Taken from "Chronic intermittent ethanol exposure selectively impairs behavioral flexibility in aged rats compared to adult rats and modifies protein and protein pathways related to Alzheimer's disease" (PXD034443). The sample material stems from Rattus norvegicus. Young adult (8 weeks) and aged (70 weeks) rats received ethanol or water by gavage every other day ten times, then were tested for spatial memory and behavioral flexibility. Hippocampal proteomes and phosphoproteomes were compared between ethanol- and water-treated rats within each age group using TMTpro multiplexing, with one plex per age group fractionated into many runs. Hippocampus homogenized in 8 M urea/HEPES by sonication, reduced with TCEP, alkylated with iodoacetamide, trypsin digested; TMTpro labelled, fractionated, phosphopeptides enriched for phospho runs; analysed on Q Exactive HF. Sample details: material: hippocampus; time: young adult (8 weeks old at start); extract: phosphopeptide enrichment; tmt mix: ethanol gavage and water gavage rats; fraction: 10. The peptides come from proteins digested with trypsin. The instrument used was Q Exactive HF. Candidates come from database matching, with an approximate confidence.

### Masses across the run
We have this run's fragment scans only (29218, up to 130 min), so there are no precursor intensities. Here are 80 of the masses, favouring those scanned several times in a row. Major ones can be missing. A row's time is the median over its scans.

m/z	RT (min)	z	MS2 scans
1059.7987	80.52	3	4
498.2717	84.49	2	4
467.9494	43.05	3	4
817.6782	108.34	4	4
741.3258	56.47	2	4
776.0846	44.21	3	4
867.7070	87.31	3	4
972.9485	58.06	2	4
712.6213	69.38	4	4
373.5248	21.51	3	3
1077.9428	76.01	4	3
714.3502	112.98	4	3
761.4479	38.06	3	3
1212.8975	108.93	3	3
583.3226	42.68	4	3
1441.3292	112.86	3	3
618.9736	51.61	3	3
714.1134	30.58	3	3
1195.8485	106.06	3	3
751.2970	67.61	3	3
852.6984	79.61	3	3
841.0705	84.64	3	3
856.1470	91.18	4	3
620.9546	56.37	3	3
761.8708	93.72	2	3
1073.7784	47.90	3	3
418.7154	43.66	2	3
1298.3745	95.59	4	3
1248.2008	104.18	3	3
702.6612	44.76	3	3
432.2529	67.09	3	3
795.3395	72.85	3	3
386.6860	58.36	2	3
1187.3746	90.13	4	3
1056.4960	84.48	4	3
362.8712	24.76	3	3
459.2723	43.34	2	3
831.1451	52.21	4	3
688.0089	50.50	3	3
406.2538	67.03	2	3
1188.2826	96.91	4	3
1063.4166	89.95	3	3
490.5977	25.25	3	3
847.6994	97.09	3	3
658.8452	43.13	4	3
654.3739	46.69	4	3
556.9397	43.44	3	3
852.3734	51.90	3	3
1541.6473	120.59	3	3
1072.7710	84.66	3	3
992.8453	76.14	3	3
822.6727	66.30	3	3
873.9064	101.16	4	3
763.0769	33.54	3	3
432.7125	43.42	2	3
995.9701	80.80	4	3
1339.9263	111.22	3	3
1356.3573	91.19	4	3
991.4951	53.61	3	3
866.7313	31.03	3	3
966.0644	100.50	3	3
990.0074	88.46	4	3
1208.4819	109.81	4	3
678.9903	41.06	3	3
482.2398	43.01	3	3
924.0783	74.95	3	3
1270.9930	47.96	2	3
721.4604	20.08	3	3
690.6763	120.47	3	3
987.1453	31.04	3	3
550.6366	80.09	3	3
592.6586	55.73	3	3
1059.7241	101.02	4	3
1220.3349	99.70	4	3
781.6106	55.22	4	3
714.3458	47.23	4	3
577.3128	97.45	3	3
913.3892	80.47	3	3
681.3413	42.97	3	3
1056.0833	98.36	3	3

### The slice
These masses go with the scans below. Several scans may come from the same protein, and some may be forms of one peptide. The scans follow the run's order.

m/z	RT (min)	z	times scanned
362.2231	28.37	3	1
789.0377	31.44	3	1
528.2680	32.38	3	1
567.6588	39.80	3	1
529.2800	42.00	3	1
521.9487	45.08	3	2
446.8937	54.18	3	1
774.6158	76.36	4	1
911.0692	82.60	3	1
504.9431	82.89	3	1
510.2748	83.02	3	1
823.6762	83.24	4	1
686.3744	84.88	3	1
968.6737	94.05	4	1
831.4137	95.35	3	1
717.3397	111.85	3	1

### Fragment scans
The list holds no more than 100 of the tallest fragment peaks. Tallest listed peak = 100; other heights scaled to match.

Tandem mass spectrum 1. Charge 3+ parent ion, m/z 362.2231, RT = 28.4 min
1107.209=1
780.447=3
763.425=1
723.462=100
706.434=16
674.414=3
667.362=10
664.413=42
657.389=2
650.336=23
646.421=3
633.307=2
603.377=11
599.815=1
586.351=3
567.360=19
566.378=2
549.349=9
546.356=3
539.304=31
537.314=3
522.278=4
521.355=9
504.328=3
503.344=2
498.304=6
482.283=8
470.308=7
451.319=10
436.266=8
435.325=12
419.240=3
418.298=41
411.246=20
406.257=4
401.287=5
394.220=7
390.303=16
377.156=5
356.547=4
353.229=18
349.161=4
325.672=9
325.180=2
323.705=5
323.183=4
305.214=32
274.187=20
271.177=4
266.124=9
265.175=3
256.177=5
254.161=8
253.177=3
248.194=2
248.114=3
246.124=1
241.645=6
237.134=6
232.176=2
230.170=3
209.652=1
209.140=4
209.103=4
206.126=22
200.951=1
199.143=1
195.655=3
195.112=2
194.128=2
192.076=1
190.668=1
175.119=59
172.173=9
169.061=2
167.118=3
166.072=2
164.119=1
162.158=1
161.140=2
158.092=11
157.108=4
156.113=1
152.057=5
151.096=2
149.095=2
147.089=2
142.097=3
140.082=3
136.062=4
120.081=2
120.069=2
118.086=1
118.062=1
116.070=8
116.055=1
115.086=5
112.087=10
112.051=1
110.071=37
Possible identities:
1) (tmtpro)-LQGAHVR	secure
From: Histidine--tRNA ligase, cytoplasmic (Hars1, Q4QQV4)
Marked peaks: 175.119 (y1+) | 274.187 (y2+) | 411.246 (y3+) | 206.126 (y3++) | 482.283 (y4+) | 241.645 (y4++) | 539.304 (y5+) | 667.362 (y6+) | 418.298 (b1+) | 546.356 (b2+) | 603.377 (b3+) | 674.414 (b4+) | 157.108 (y1-H2O+) | 158.092 (y1-NH3+) | 256.177 (y2-H2O+) | 394.220 (y3-NH3+) | 522.278 (y5-NH3+) | 650.336 (y6-NH3+) | 325.672 (y6-NH3++) | 586.351 (b3-NH3+) | 657.389 (b4-NH3+) | 390.303 (a1+) | 646.421 (a4+) | 356.547 (precursor-NH3+++) | 209.103 (int. AH) | 209.140 (int. HV-CO) | 237.134 (int. HV) | 266.124 (int. GAH) | 110.071 (imm(H)) | 112.087 (imm(R-NH3)) | 305.214 (intact tag)

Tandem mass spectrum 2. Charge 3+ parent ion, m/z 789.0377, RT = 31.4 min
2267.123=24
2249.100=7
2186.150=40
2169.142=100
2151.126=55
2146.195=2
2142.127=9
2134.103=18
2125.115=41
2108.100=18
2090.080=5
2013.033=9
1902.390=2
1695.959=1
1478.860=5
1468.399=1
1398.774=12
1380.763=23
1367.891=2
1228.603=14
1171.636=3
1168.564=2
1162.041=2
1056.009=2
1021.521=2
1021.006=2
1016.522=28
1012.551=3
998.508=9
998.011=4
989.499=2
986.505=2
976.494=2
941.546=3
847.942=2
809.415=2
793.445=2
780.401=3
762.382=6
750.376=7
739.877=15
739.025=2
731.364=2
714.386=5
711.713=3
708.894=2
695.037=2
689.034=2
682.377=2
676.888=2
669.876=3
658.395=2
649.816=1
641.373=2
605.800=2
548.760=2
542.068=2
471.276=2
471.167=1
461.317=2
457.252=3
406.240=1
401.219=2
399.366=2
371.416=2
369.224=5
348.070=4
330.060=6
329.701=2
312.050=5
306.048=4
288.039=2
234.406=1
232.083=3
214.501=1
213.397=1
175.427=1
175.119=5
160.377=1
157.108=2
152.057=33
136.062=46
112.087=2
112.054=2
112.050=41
Possible identities:
1) (tmtpro)-RQS(ph)LTS(ph)PDSQSTRPANR	uncertain
2) (tmtpro)-RQS(ph)LTSPDS(ph)QSTRPANR	outside chance
From: HECT and RLD domain containing E3 ubiquitin protein ligase family member 1 (Herc1, A0A0G2JTT6), if the peptide is right
Marked peaks, taking the likeliest candidate: 175.119 (y1+) | 457.252 (y4+) | 401.219 (y7++) | 1016.522 (y9+) | 1228.603 (y11+) | 461.317 (b1+) | 157.108 (y1-H2O+) | 998.508 (y9-H2O+) | 605.800 (y11-H2O++) | 658.395 (b3-H3PO4+) | 329.701 (b3-H3PO4++) | 112.087 (imm(R-NH3))

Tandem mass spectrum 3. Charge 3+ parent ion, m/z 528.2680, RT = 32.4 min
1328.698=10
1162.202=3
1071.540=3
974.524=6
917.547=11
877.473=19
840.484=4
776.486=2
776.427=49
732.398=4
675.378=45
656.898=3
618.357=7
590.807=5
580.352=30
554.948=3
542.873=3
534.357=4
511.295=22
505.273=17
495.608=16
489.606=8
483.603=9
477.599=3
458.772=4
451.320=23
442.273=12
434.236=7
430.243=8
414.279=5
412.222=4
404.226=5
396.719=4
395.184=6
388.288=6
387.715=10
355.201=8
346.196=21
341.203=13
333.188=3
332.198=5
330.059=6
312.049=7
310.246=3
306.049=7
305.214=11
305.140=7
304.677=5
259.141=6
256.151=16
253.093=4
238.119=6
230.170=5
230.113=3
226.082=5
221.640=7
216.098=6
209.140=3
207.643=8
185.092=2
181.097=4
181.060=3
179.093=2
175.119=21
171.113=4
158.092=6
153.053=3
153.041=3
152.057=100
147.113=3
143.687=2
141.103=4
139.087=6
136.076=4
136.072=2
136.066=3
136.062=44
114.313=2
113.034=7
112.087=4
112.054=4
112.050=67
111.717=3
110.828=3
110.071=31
Possible identities:
1) (tmtpro)-HS(ph)PTTGITQTR	secure
From: Ciliary rootlet coiled-coil, rootletin family member 2 (Crocc2, A0A8I6ABS7)
Marked peaks: 175.119 (y1+) | 404.226 (y3+) | 505.273 (y4+) | 618.357 (y5+) | 675.378 (y6+) | 776.427 (y7+) | 877.473 (y8+) | 974.524 (y9+) | 442.273 (b1+) | 221.640 (b1++) | 305.140 (b2++) | 158.092 (y1-NH3+) | 259.141 (y2-NH3+) | 511.295 (b2-H3PO4+) | 256.151 (b2-H3PO4++) | 304.677 (b3-H3PO4++) | 355.201 (b4-H3PO4++) | 395.184 (b4-H2O++) | 434.236 (b6-H3PO4++) | 414.279 (a1+) | 495.608 (precursor-H3PO4+++) | 110.071 (imm(H)) | 112.087 (imm(R-NH3)) | 305.214 (intact tag)

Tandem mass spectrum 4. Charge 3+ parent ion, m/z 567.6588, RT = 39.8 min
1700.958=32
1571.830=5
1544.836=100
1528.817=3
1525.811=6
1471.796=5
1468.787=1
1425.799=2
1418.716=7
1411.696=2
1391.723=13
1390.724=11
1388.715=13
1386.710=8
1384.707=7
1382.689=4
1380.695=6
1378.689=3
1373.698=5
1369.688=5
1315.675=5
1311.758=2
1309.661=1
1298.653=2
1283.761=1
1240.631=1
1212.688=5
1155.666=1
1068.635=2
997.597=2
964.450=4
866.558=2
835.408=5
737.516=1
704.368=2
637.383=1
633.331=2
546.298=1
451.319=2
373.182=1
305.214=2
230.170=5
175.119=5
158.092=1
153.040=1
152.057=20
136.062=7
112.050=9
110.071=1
Possible identities:
1) (tmtpro)-K(tmtpro)EMASGVNTR	probable
From: V-type proton ATPase subunit a (Atp6v0a1, A0ABK0LQM6)
Marked peaks: 175.119 (y1+) | 546.298 (y5+) | 633.331 (y6+) | 704.368 (y7+) | 835.408 (y8+) | 964.450 (y9+) | 737.516 (b1+) | 866.558 (b2+) | 997.597 (b3+) | 1068.635 (b4+) | 1155.666 (b5+) | 1212.688 (b6+) | 1311.758 (b7+) | 1425.799 (b8+) | 158.092 (y1-NH3+) | 373.182 (y3-NH3+) | 1283.761 (a7+) | 1700.958 (precursor+) | 305.214 (intact tag)

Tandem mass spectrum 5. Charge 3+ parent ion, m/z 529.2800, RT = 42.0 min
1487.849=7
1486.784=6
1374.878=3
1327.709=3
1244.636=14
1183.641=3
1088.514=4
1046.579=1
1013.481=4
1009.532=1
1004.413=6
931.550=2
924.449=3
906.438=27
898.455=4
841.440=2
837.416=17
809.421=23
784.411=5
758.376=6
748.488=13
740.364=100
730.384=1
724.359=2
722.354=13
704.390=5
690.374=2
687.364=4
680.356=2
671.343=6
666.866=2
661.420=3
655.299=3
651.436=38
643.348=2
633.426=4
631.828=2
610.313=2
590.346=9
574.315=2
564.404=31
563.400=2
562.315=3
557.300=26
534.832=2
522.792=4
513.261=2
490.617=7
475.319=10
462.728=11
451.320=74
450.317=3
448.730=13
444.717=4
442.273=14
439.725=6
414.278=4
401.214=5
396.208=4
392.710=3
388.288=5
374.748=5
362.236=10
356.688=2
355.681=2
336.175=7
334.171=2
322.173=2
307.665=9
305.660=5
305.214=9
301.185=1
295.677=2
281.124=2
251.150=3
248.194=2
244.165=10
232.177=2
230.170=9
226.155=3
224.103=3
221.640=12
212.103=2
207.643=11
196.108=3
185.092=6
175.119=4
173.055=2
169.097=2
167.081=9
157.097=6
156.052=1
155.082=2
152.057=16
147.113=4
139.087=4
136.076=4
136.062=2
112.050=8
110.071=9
Possible identities:
1) (tmtpro)-HDGGS(ph)PSIK(tmtpro)	secure
From: Mediator of RNA polymerase II transcription subunit 1 (Med1, D3ZRN2)
Marked peaks: 451.320 (y1+) | 564.404 (y2+) | 651.436 (y3+) | 748.488 (y4+) | 374.748 (y4++) | 442.273 (b1+) | 221.640 (b1++) | 557.300 (b2+) | 307.665 (b3++) | 671.343 (b4+) | 336.175 (b4++) | 633.426 (y3-H2O+) | 898.455 (y5-NH3+) | 931.550 (y7-H3PO4+) | 1046.579 (y8-H3PO4+) | 740.364 (b5-H3PO4+) | 837.416 (b6-H3PO4+) | 924.449 (b7-H3PO4+) | 1004.413 (b7-H2O+) | 462.728 (b7-H3PO4++) | 414.278 (a1+) | 643.348 (a4+) | 157.097 (int. PS-CO) | 167.081 (int. PS-H2O) | 173.055 (int. DG) | 185.092 (int. PS) | 110.071 (imm(H)) | 305.214 (intact tag)

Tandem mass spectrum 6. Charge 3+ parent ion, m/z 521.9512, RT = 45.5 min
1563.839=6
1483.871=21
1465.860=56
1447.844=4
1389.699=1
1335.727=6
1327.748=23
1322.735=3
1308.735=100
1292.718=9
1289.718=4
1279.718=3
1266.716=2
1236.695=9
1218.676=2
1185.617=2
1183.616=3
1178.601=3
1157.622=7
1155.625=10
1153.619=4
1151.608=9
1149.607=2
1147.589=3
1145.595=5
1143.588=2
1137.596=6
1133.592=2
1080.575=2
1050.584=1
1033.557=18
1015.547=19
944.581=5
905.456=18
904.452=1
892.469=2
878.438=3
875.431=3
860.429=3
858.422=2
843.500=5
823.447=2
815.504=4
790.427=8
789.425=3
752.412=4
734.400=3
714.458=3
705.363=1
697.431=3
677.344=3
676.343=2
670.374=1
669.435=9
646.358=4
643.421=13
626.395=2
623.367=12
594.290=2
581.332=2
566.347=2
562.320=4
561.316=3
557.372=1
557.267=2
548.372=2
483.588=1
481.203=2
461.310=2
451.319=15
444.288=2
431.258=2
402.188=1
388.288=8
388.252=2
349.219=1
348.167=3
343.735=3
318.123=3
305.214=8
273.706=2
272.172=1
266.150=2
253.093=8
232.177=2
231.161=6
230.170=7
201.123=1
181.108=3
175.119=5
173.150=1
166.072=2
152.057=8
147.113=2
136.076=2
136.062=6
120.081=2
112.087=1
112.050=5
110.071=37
Possible identities:
1) (tmtpro)-RLS(ph)AEGDK(tmtpro)	probable
From: Zinc finger, SWIM-type containing 8 (Zswim8, A0A8I6B124)
Marked peaks: 451.319 (y1+) | 566.347 (y2+) | 623.367 (y3+) | 752.412 (y4+) | 823.447 (y5+) | 461.310 (b1+) | 231.161 (b1++) | 557.267 (b7++) | 734.400 (y4-H2O+) | 892.469 (y6-H3PO4+) | 557.372 (b2-NH3+) | 643.421 (b3-H3PO4+) | 714.458 (b4-H3PO4+) | 843.500 (b5-H3PO4+) | 1015.547 (b7-H3PO4+) | 1563.839 (precursor+) | 112.087 (imm(R-NH3)) | 305.214 (intact tag)

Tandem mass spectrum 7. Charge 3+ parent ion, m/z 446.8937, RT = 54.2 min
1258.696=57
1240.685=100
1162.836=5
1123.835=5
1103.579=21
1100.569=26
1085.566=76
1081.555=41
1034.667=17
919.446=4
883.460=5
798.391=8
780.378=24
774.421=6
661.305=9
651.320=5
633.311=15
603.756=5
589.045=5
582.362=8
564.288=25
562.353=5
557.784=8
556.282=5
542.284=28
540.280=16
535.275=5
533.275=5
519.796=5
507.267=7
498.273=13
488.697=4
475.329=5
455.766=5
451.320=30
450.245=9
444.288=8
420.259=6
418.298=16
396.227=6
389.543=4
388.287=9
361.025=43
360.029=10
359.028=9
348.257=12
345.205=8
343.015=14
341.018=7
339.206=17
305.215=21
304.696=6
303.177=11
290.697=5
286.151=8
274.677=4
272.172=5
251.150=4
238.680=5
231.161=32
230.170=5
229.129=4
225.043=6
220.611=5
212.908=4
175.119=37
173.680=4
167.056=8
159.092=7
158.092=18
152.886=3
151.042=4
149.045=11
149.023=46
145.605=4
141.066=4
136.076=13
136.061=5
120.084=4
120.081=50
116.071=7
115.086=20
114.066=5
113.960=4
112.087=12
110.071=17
Possible identities:
1) (tmtpro)-RFS(ph)GGFGAR	secure
From: RNA helicase (Ddx3y, A0A8I6A7A4)
Marked peaks: 175.119 (y1+) | 303.177 (y3+) | 450.245 (y4+) | 507.267 (y5+) | 564.288 (y6+) | 231.161 (b1++) | 304.696 (b2++) | 158.092 (y1-NH3+) | 229.129 (y2-NH3+) | 286.151 (y3-NH3+) | 633.311 (y7-H3PO4+) | 780.378 (y8-H3PO4+) | 339.206 (b3-H3PO4++) | 396.227 (b5-H3PO4++) | 498.273 (b7-H3PO4++) | 112.087 (imm(R-NH3)) | 120.081 (imm(F)) | 305.215 (intact tag)

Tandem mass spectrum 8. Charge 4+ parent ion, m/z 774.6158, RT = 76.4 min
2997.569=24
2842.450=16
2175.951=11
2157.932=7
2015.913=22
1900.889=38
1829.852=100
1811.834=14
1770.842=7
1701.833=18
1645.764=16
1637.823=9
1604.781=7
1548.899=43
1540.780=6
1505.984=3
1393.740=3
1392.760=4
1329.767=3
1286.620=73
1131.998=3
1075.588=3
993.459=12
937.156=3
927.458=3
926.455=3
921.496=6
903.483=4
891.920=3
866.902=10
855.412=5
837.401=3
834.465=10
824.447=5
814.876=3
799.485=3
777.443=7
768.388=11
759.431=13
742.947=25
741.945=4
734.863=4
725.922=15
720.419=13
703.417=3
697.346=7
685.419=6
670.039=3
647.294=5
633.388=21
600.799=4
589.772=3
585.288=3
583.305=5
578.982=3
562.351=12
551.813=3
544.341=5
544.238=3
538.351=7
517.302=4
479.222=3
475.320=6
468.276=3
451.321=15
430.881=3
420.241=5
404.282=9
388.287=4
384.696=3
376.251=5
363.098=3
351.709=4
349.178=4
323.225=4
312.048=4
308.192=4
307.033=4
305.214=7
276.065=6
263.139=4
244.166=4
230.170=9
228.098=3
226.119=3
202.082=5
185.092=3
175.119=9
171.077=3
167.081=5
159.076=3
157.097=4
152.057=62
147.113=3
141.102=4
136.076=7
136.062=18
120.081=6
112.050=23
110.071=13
Possible identities:
1) (tmtpro)-VASASGGSC(cam)DAPSPFNHRPGRPYC(cam)PF	probable
From: Drebrin (Dbn1, Q07266)
Marked peaks: 263.139 (y2+) | 993.459 (y8+) | 1286.620 (y10+) | 404.282 (b1+) | 475.320 (b2+) | 562.351 (b3+) | 633.388 (b4+) | 720.419 (b5+) | 777.443 (b6+) | 834.465 (b7+) | 921.496 (b8+) | 1811.834 (y15-NH3+) | 2157.932 (y18-NH3+) | 544.341 (b3-H2O+) | 759.431 (b6-H2O+) | 903.483 (b8-H2O+) | 202.082 (int. SGG) | 363.098 (int. SC(cam)D) | 110.071 (imm(H)) | 120.081 (imm(F)) | 136.076 (imm(Y)) | 305.214 (intact tag)

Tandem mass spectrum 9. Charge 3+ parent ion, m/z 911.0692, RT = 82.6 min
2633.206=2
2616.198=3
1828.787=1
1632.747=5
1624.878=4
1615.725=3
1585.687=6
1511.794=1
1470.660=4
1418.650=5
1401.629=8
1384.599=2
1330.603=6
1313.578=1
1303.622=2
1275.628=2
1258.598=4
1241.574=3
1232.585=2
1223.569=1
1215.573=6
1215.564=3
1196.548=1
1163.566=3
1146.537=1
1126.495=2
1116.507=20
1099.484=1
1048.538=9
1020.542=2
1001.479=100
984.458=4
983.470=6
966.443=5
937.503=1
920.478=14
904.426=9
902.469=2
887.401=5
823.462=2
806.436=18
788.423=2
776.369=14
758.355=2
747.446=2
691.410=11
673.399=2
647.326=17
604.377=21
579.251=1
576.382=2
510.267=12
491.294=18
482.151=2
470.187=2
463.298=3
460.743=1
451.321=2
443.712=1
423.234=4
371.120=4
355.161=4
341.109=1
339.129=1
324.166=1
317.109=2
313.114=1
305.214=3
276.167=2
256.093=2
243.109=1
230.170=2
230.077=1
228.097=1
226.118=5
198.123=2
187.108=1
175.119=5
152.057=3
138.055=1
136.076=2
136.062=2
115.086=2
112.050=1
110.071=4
Possible identities:
1) (tmtpro)-WISDNQDS(ph)ADVDPQEHSFTR	secure
From: HECT and RLD domain containing E3 ubiquitin protein ligase family member 1 (Herc1, A0A0G2JTT6)
Marked peaks: 175.119 (y1+) | 276.167 (y2+) | 423.234 (y3+) | 510.267 (y4+) | 647.326 (y5+) | 324.166 (y5++) | 776.369 (y6+) | 904.426 (y7+) | 1001.479 (y8+) | 1116.507 (y9+) | 1215.573 (y10+) | 1330.603 (y11+) | 1401.629 (y12+) | 491.294 (b1+) | 604.377 (b2+) | 691.410 (b3+) | 806.436 (b4+) | 920.478 (b5+) | 1048.538 (b6+) | 1163.566 (b7+) | 758.355 (y6-H2O+) | 887.401 (y7-NH3+) | 443.712 (y7-H2O++) | 983.470 (y8-H2O+) | 984.458 (y8-NH3+) | 1099.484 (y9-NH3+) | 1313.578 (y11-NH3+) | 1470.660 (y13-H3PO4+) | 1585.687 (y14-H3PO4+) | 673.399 (b3-H2O+) | 788.423 (b4-H2O+) | 902.469 (b5-H2O+) | 1146.537 (b7-NH3+) | 1232.585 (b8-H3PO4+) | 1303.622 (b9-H3PO4+) | 1418.650 (b10-H3PO4+) | 1632.747 (b12-H3PO4+) | 463.298 (a1+) | 576.382 (a2+) | 1020.542 (a6+) | 198.123 (int. PQ-CO) | 226.118 (int. PQ) | 230.077 (int. DN) | 243.109 (int. NQ) | 317.109 (int. SDN) | 355.161 (int. PQE) | 470.187 (int. DPQE) | 579.251 (int. PQEHS) | 110.071 (imm(H)) | 305.214 (intact tag)

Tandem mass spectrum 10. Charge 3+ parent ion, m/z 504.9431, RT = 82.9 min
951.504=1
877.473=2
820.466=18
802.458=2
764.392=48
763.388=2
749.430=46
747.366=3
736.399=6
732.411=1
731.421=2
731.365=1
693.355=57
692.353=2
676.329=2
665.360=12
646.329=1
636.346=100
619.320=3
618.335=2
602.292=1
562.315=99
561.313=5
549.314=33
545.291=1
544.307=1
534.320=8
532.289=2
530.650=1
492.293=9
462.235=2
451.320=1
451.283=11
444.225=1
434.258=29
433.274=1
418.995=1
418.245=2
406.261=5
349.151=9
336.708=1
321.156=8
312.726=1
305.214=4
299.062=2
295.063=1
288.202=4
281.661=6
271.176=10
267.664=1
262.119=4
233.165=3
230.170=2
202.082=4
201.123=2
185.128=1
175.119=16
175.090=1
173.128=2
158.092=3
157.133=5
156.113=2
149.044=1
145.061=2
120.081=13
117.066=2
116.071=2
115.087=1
Possible identities:
1) (tmtpro)-EQMAISGGFIR	secure
From: Synaptosomal-associated protein 25 (Snap25, P60881)
Marked peaks: 175.119 (y1+) | 288.202 (y2+) | 492.293 (y4+) | 549.314 (y5+) | 636.346 (y6+) | 749.430 (y7+) | 820.466 (y8+) | 951.504 (y9+) | 434.258 (b1+) | 562.315 (b2+) | 693.355 (b3+) | 764.392 (b4+) | 877.473 (b5+) | 158.092 (y1-NH3+) | 271.176 (y2-NH3+) | 418.245 (y3-NH3+) | 532.289 (y5-NH3+) | 618.335 (y6-H2O+) | 619.320 (y6-NH3+) | 731.421 (y7-H2O+) | 802.458 (y8-H2O+) | 544.307 (b2-H2O+) | 545.291 (b2-NH3+) | 676.329 (b3-NH3+) | 747.366 (b4-NH3+) | 406.261 (a1+) | 534.320 (a2+) | 665.360 (a3+) | 736.399 (a4+) | 117.066 (int. SG-CO) | 145.061 (int. SG) | 157.133 (int. AI-CO) | 173.128 (int. IS-CO) | 185.128 (int. AI) | 201.123 (int. IS) | 202.082 (int. SGG) | 262.119 (int. GGF) | 349.151 (int. SGGF) | 444.225 (int. QMAI) | 120.081 (imm(F)) | 305.214 (intact tag)

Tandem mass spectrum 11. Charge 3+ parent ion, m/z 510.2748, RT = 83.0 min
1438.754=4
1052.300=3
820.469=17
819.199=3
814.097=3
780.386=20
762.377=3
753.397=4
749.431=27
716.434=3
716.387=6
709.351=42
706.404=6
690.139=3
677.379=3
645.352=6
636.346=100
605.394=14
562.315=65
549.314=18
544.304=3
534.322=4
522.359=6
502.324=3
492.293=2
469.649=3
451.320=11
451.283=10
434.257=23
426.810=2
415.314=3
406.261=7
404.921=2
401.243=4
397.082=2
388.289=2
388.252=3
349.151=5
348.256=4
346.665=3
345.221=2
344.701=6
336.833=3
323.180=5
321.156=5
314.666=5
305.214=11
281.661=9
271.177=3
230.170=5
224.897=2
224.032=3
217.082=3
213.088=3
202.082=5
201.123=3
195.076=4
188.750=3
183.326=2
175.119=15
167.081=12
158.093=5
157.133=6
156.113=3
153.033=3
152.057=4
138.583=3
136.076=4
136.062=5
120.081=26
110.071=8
Relative to scan 10, this peptide measures about 16.00 Da heavier. Recurring here: that scan's b1+, b2+, y1+, y4+, y5+, y6+, y7+ and y8+. Moved by the same mass: that scan's b3+ to 709.351, b4+ to 780.386.
Possible identities:
1) (tmtpro)-EQM(ox)AISGGFIR	secure
From: Synaptosomal-associated protein 25 (Snap25, P60881)
Marked peaks: 175.119 (y1+) | 492.293 (y4+) | 549.314 (y5+) | 636.346 (y6+) | 749.431 (y7+) | 820.469 (y8+) | 434.257 (b1+) | 562.315 (b2+) | 709.351 (b3+) | 780.386 (b4+) | 158.093 (y1-NH3+) | 271.177 (y2-NH3+) | 544.304 (b2-H2O+) | 645.352 (b3-CH4SO+) | 716.387 (b4-CH4SO+) | 762.377 (b4-H2O+) | 406.261 (a1+) | 534.322 (a2+) | 201.123 (int. IS) | 202.082 (int. SGG) | 349.151 (int. SGGF) | 120.081 (imm(F)) | 305.214 (intact tag)

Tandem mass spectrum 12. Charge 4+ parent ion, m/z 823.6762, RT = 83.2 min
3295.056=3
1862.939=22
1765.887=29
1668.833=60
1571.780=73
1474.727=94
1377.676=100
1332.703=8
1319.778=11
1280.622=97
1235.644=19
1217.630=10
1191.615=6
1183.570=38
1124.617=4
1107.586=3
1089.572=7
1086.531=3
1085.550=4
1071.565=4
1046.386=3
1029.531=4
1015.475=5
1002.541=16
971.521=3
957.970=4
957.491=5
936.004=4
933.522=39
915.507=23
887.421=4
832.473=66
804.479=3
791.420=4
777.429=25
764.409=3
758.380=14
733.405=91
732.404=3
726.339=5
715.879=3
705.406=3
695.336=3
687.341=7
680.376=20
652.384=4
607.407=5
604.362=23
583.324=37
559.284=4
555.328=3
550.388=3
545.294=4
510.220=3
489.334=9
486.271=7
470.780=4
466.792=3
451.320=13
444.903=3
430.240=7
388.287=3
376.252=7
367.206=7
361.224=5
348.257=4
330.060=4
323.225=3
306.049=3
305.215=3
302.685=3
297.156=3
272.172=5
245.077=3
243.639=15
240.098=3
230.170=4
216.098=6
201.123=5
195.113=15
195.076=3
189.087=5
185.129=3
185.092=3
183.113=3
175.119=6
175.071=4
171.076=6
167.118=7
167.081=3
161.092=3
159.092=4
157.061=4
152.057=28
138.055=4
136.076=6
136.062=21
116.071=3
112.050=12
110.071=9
Possible identities:
1) (tmtpro)-ALDEVTSSQPPPPPPPPPPAQEAQESAPR	secure
From: Drebrin (Dbn1, Q07266)
Marked peaks: 175.119 (y1+) | 272.172 (y2+) | 430.240 (y4+) | 559.284 (y5+) | 687.341 (y6+) | 758.380 (y7+) | 887.421 (y8+) | 1015.475 (y9+) | 1183.570 (y11+) | 1280.622 (y12+) | 1377.676 (y13+) | 1474.727 (y14+) | 1571.780 (y15+) | 1668.833 (y16+) | 1765.887 (y17+) | 1862.939 (y18+) | 376.252 (b1+) | 489.334 (b2+) | 604.362 (b3+) | 733.405 (b4+) | 832.473 (b5+) | 933.522 (b6+) | 1107.586 (b8+) | 1235.644 (b9+) | 1332.703 (b10+) | 915.507 (b6-H2O+) | 1002.541 (b7-H2O+) | 1089.572 (b8-H2O+) | 1217.630 (b9-H2O+) | 348.257 (a1+) | 705.406 (a4+) | 804.479 (a5+) | 157.061 (int. SS-H2O) | 161.092 (int. TS-CO) | 167.118 (int. PP-CO) | 171.076 (int. TS-H2O) | 175.071 (int. SS) | 183.113 (int. VT-H2O) | 189.087 (int. TS) | 195.113 (int. PP) | 201.123 (int. VT) | 216.098 (int. SQ) | 245.077 (int. DE) | 297.156 (int. PAQ) | 486.271 (int. PPPPP) | 583.324 (int. PPPPPP) | 305.215 (intact tag)

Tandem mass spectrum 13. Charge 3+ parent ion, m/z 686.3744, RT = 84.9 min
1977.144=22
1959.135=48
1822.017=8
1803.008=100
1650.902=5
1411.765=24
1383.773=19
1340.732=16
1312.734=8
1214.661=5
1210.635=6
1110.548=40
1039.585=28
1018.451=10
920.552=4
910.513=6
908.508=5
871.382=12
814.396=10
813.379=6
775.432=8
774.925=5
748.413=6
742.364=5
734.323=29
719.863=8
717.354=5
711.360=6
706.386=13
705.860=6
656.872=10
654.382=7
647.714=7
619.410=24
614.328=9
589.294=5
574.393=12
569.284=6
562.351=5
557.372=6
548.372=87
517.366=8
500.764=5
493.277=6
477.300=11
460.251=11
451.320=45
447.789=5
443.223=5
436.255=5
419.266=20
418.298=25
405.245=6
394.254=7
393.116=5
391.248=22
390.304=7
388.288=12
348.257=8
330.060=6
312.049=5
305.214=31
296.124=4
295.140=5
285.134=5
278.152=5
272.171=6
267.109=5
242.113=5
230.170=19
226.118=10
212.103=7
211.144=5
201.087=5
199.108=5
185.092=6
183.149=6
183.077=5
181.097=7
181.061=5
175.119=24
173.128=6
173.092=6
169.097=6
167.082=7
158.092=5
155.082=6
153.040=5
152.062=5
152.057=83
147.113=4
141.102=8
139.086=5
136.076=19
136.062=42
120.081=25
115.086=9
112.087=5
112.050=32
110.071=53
Possible identities:
1) (tmtpro)-LRPPS(ph)SDMGLAPK(tmtpro)	probable
From: RING-type E3 ubiquitin transferase (Rnf169, A0ABK0M3L9)
Marked peaks: 451.320 (y1+) | 548.372 (y2+) | 619.410 (y3+) | 920.552 (y6+) | 742.364 (y11++) | 418.298 (b1+) | 569.284 (b7++) | 719.863 (b10++) | 557.372 (b2-NH3+) | 419.266 (b5-H3PO4++) | 1039.585 (b7-H3PO4+) | 614.328 (b9-H3PO4++) | 1340.732 (b10-H3PO4+) | 1411.765 (b11-H3PO4+) | 706.386 (b11-H3PO4++) | 390.304 (a1+) | 112.087 (imm(R-NH3)) | 305.214 (intact tag)

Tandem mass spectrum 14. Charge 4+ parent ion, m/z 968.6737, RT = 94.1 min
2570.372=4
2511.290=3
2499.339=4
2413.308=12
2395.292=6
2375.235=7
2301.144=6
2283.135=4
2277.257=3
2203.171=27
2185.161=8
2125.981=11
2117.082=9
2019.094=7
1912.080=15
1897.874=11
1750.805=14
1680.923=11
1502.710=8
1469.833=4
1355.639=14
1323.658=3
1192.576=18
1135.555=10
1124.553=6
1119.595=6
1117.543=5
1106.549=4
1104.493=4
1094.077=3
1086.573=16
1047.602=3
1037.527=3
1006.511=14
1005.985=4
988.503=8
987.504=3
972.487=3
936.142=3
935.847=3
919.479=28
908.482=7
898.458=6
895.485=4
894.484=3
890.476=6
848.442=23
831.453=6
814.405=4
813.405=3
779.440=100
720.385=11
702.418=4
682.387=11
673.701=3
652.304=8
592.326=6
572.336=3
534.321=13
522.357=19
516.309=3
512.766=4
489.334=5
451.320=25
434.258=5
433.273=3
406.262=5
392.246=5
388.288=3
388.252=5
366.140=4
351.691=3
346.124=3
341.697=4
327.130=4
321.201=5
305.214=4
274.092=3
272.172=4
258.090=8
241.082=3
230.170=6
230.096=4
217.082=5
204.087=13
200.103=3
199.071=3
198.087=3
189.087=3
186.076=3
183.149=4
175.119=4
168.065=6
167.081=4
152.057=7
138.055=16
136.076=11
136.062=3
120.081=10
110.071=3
Possible identities:
1) (tmtpro)-EGTQQASEGYFS(ph)QSQ(deam)EEEFAQSEEPC(cam)AK(tmtpro) via the M+1 peak	outside chance
2) (tmtpro)-EGTQQASEGYFS(ph)Q(deam)SQEEEFAQSEEPC(cam)AK(tmtpro) via the M+1 peak	outside chance
3) (tmtpro)-EGTQQASEGYFSQS(ph)QEEEFAQSEEPC(cam)AK(tmtpro) via the M+2 peak	outside chance
4) (tmtpro)-EGTQQASEGYFS(ph)QSQEEEFAQSEEPC(cam)AK(tmtpro) via the M+2 peak	outside chance
From: Drebrin (Dbn1, Q07266)
Marked peaks, taking the likeliest candidate: 451.320 (y1+) | 522.357 (y2+) | 682.387 (y3+) | 341.697 (y3++) | 779.440 (y4+) | 908.482 (y5+) | 1037.527 (y6+) | 1124.553 (y7+) | 1323.658 (y9+) | 434.258 (b1+) | 592.326 (b3+) | 720.385 (b4+) | 848.442 (b5+) | 919.479 (b6+) | 1006.511 (b7+) | 1135.555 (b8+) | 1192.576 (b9+) | 1355.639 (b10+) | 1502.710 (b11+) | 890.476 (y5-H2O+) | 1106.549 (y7-H2O+) | 988.503 (b7-H2O+) | 1117.543 (b8-H2O+) | 406.262 (a1+) | 189.087 (int. SE-CO) | 199.071 (int. SE-H2O) | 200.103 (int. QA) | 217.082 (int. SE) | 230.096 (int. PC(cam)-CO) | 258.090 (int. PC(cam)) | 346.124 (int. SQ(deam)E) | 120.081 (imm(F)) | 136.076 (imm(Y)) | 305.214 (intact tag)

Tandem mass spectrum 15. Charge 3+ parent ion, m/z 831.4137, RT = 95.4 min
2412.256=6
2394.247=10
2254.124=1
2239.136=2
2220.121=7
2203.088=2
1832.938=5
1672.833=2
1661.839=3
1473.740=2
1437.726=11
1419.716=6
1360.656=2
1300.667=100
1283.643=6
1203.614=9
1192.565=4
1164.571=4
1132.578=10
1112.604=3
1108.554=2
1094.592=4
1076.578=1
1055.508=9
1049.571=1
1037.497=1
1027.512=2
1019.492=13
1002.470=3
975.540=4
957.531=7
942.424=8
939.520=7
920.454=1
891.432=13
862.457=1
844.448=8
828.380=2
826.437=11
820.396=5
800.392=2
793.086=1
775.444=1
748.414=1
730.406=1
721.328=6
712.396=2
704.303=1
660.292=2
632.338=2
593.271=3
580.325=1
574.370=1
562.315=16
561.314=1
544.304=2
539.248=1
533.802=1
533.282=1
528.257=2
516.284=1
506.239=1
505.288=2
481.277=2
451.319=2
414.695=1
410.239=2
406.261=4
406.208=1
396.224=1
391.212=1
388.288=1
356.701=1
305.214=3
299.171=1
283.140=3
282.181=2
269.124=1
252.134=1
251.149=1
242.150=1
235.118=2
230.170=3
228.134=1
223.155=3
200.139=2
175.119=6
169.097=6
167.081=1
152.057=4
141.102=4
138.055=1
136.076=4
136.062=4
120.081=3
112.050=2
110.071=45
Possible identities:
1) (tmtpro)-TSS(ph)PANLHPALQAVQSAMER	favoured
2) (tmtpro)-TS(ph)SPANLHPALQAVQSAMER	outside chance
From: Ciliary rootlet coiled-coil, rootletin family member 2 (Crocc2, A0A8I6ABS7)
Marked peaks, taking the likeliest candidate: 175.119 (y1+) | 506.239 (y4+) | 593.271 (y5+) | 721.328 (y6+) | 820.396 (y7+) | 891.432 (y8+) | 1019.492 (y9+) | 1132.578 (y10+) | 1203.614 (y11+) | 1300.667 (y12+) | 1437.726 (y13+) | 1832.938 (y17+) | 406.261 (b1+) | 660.292 (b3+) | 828.380 (b5+) | 942.424 (b6+) | 1055.508 (b7+) | 1192.565 (b8+) | 1360.656 (b10+) | 1473.740 (b11+) | 1672.833 (b13+) | 704.303 (y6-NH3+) | 1002.470 (y9-NH3+) | 1283.643 (y12-NH3+) | 1419.716 (y13-H2O+) | 562.315 (b3-H3PO4+) | 730.406 (b5-H3PO4+) | 844.448 (b6-H3PO4+) | 957.531 (b7-H3PO4+) | 1037.497 (b7-H2O+) | 1094.592 (b8-H3PO4+) | 2220.121 (b19-H3PO4+) | 1027.512 (a7+) | 1164.571 (a8+) | 141.102 (int. PA-CO) | 169.097 (int. PA) | 200.139 (int. NL-CO) | 223.155 (int. LH-CO) | 228.134 (int. NL) | 235.118 (int. HP) | 242.150 (int. LQ) | 251.149 (int. LH) | 282.181 (int. PAL) | 283.140 (int. PAN) | 299.171 (int. ANL) | 396.224 (int. PANL) | 410.239 (int. PALQ) | 481.277 (int. PALQA) | 533.282 (int. PANLH) | 110.071 (imm(H)) | 305.214 (intact tag)

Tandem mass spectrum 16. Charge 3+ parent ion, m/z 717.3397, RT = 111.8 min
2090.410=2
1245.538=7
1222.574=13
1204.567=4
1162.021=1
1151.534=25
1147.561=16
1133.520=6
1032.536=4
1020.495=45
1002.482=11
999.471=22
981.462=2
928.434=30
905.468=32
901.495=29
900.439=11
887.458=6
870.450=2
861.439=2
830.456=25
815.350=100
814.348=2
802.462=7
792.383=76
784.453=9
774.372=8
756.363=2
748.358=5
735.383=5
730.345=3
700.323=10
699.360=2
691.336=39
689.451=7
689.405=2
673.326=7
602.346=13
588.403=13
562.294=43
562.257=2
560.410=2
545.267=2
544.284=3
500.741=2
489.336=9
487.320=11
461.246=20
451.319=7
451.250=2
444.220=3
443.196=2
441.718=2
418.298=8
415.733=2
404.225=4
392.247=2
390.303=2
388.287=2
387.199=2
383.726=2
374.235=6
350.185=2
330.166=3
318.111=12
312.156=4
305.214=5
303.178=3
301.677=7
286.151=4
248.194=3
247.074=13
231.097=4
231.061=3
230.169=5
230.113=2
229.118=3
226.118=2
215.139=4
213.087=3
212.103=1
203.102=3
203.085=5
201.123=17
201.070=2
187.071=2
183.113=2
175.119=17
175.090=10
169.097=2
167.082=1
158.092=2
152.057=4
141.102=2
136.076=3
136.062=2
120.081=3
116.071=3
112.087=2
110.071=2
Possible identities:
1) (tmtpro)-S(ph)LDDIAMDLTETGTQR	secure
From: FERM domain containing 4B (Frmd4b, A0A8I5ZUV5)
Marked peaks: 175.119 (y1+) | 303.178 (y2+) | 404.225 (y3+) | 461.246 (y4+) | 562.294 (y5+) | 691.336 (y6+) | 792.383 (y7+) | 905.468 (y8+) | 1020.495 (y9+) | 1151.534 (y10+) | 1222.574 (y11+) | 700.323 (b3+) | 815.350 (b4+) | 928.434 (b5+) | 999.471 (b6+) | 1245.538 (b8+) | 158.092 (y1-NH3+) | 286.151 (y2-NH3+) | 387.199 (y3-NH3+) | 544.284 (y5-H2O+) | 545.267 (y5-NH3+) | 673.326 (y6-H2O+) | 774.372 (y7-H2O+) | 887.458 (y8-H2O+) | 1002.482 (y9-H2O+) | 1133.520 (y10-H2O+) | 1204.567 (y11-H2O+) | 487.320 (b2-H3PO4+) | 602.346 (b3-H3PO4+) | 830.456 (b5-H3PO4+) | 901.495 (b6-H3PO4+) | 981.462 (b6-H2O+) | 1032.536 (b7-H3PO4+) | 1147.561 (b8-H3PO4+) | 444.220 (a1+) | 900.439 (a5+) | 175.090 (int. AM-CO) | 201.123 (int. LD-CO) | 203.085 (int. AM) | 203.102 (int. TE-CO) | 212.103 (int. TQ-H2O) | 213.087 (int. TE-H2O) | 215.139 (int. LT) | 229.118 (int. LD) | 230.113 (int. TQ) | 231.061 (int. DD) | 231.097 (int. TE) | 247.074 (int. MD) | 312.156 (int. DLT-H2O) | 318.111 (int. AMD) | 330.166 (int. DLT) | 112.087 (imm(R-NH3)) | 305.214 (intact tag)

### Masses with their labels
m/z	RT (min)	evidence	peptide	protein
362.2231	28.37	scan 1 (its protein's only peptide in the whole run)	(tmtpro)-LQGAHVR	Hars1 (rests on one peptide)
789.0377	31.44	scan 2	(tmtpro)-RQS(ph)LTS(ph)PDSQSTRPANR (uncertain)	Herc1, if the peptide is right
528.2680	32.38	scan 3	(tmtpro)-HS(ph)PTTGITQTR	Crocc2
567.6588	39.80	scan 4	(tmtpro)-K(tmtpro)EMASGVNTR	Atp6v0a1
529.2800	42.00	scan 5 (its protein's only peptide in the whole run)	(tmtpro)-HDGGS(ph)PSIK(tmtpro)	Med1 (rests on one peptide)
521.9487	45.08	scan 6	(tmtpro)-RLS(ph)AEGDK(tmtpro)	Zswim8
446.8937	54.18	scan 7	(tmtpro)-RFS(ph)GGFGAR	Ddx3y
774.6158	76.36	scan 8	(tmtpro)-VASASGGSC(cam)DAPSPFNHRPGRPYC(cam)PF	Dbn1
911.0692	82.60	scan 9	(tmtpro)-WISDNQDS(ph)ADVDPQEHSFTR	Herc1
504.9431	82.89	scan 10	(tmtpro)-EQMAISGGFIR	Snap25
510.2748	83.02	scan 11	(tmtpro)-EQM(ox)AISGGFIR	Snap25
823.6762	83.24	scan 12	(tmtpro)-ALDEVTSSQPPPPPPPPPPAQEAQESAPR	Dbn1
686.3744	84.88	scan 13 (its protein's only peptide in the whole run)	(tmtpro)-LRPPS(ph)SDMGLAPK(tmtpro)	Rnf169 (rests on one peptide)
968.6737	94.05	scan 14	(tmtpro)-EGTQQASEGYFS(ph)QSQ(deam)EEEFAQSEEPC(cam)AK(tmtpro) via the M+1 peak (modification uncertain)	Dbn1
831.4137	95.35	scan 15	(tmtpro)-TSS(ph)PANLHPALQAVQSAMER (site uncertain)	Crocc2
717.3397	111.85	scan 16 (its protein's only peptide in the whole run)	(tmtpro)-S(ph)LDDIAMDLTETGTQR	Frmd4b (rests on one peptide)

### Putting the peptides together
- Scans 3 and 15: 2 peptides of Ciliary rootlet coiled-coil, rootletin family member 2 (Crocc2, A0A8I6ABS7). These scans cover residues 416-435 and 1348-1358 of its 1704 residues.
- Scans 8, 12 and 14: 3 peptides of Drebrin (Dbn1, Q07266). These scans cover residues 300-325, 401-429 and 646-673 of its 707 residues.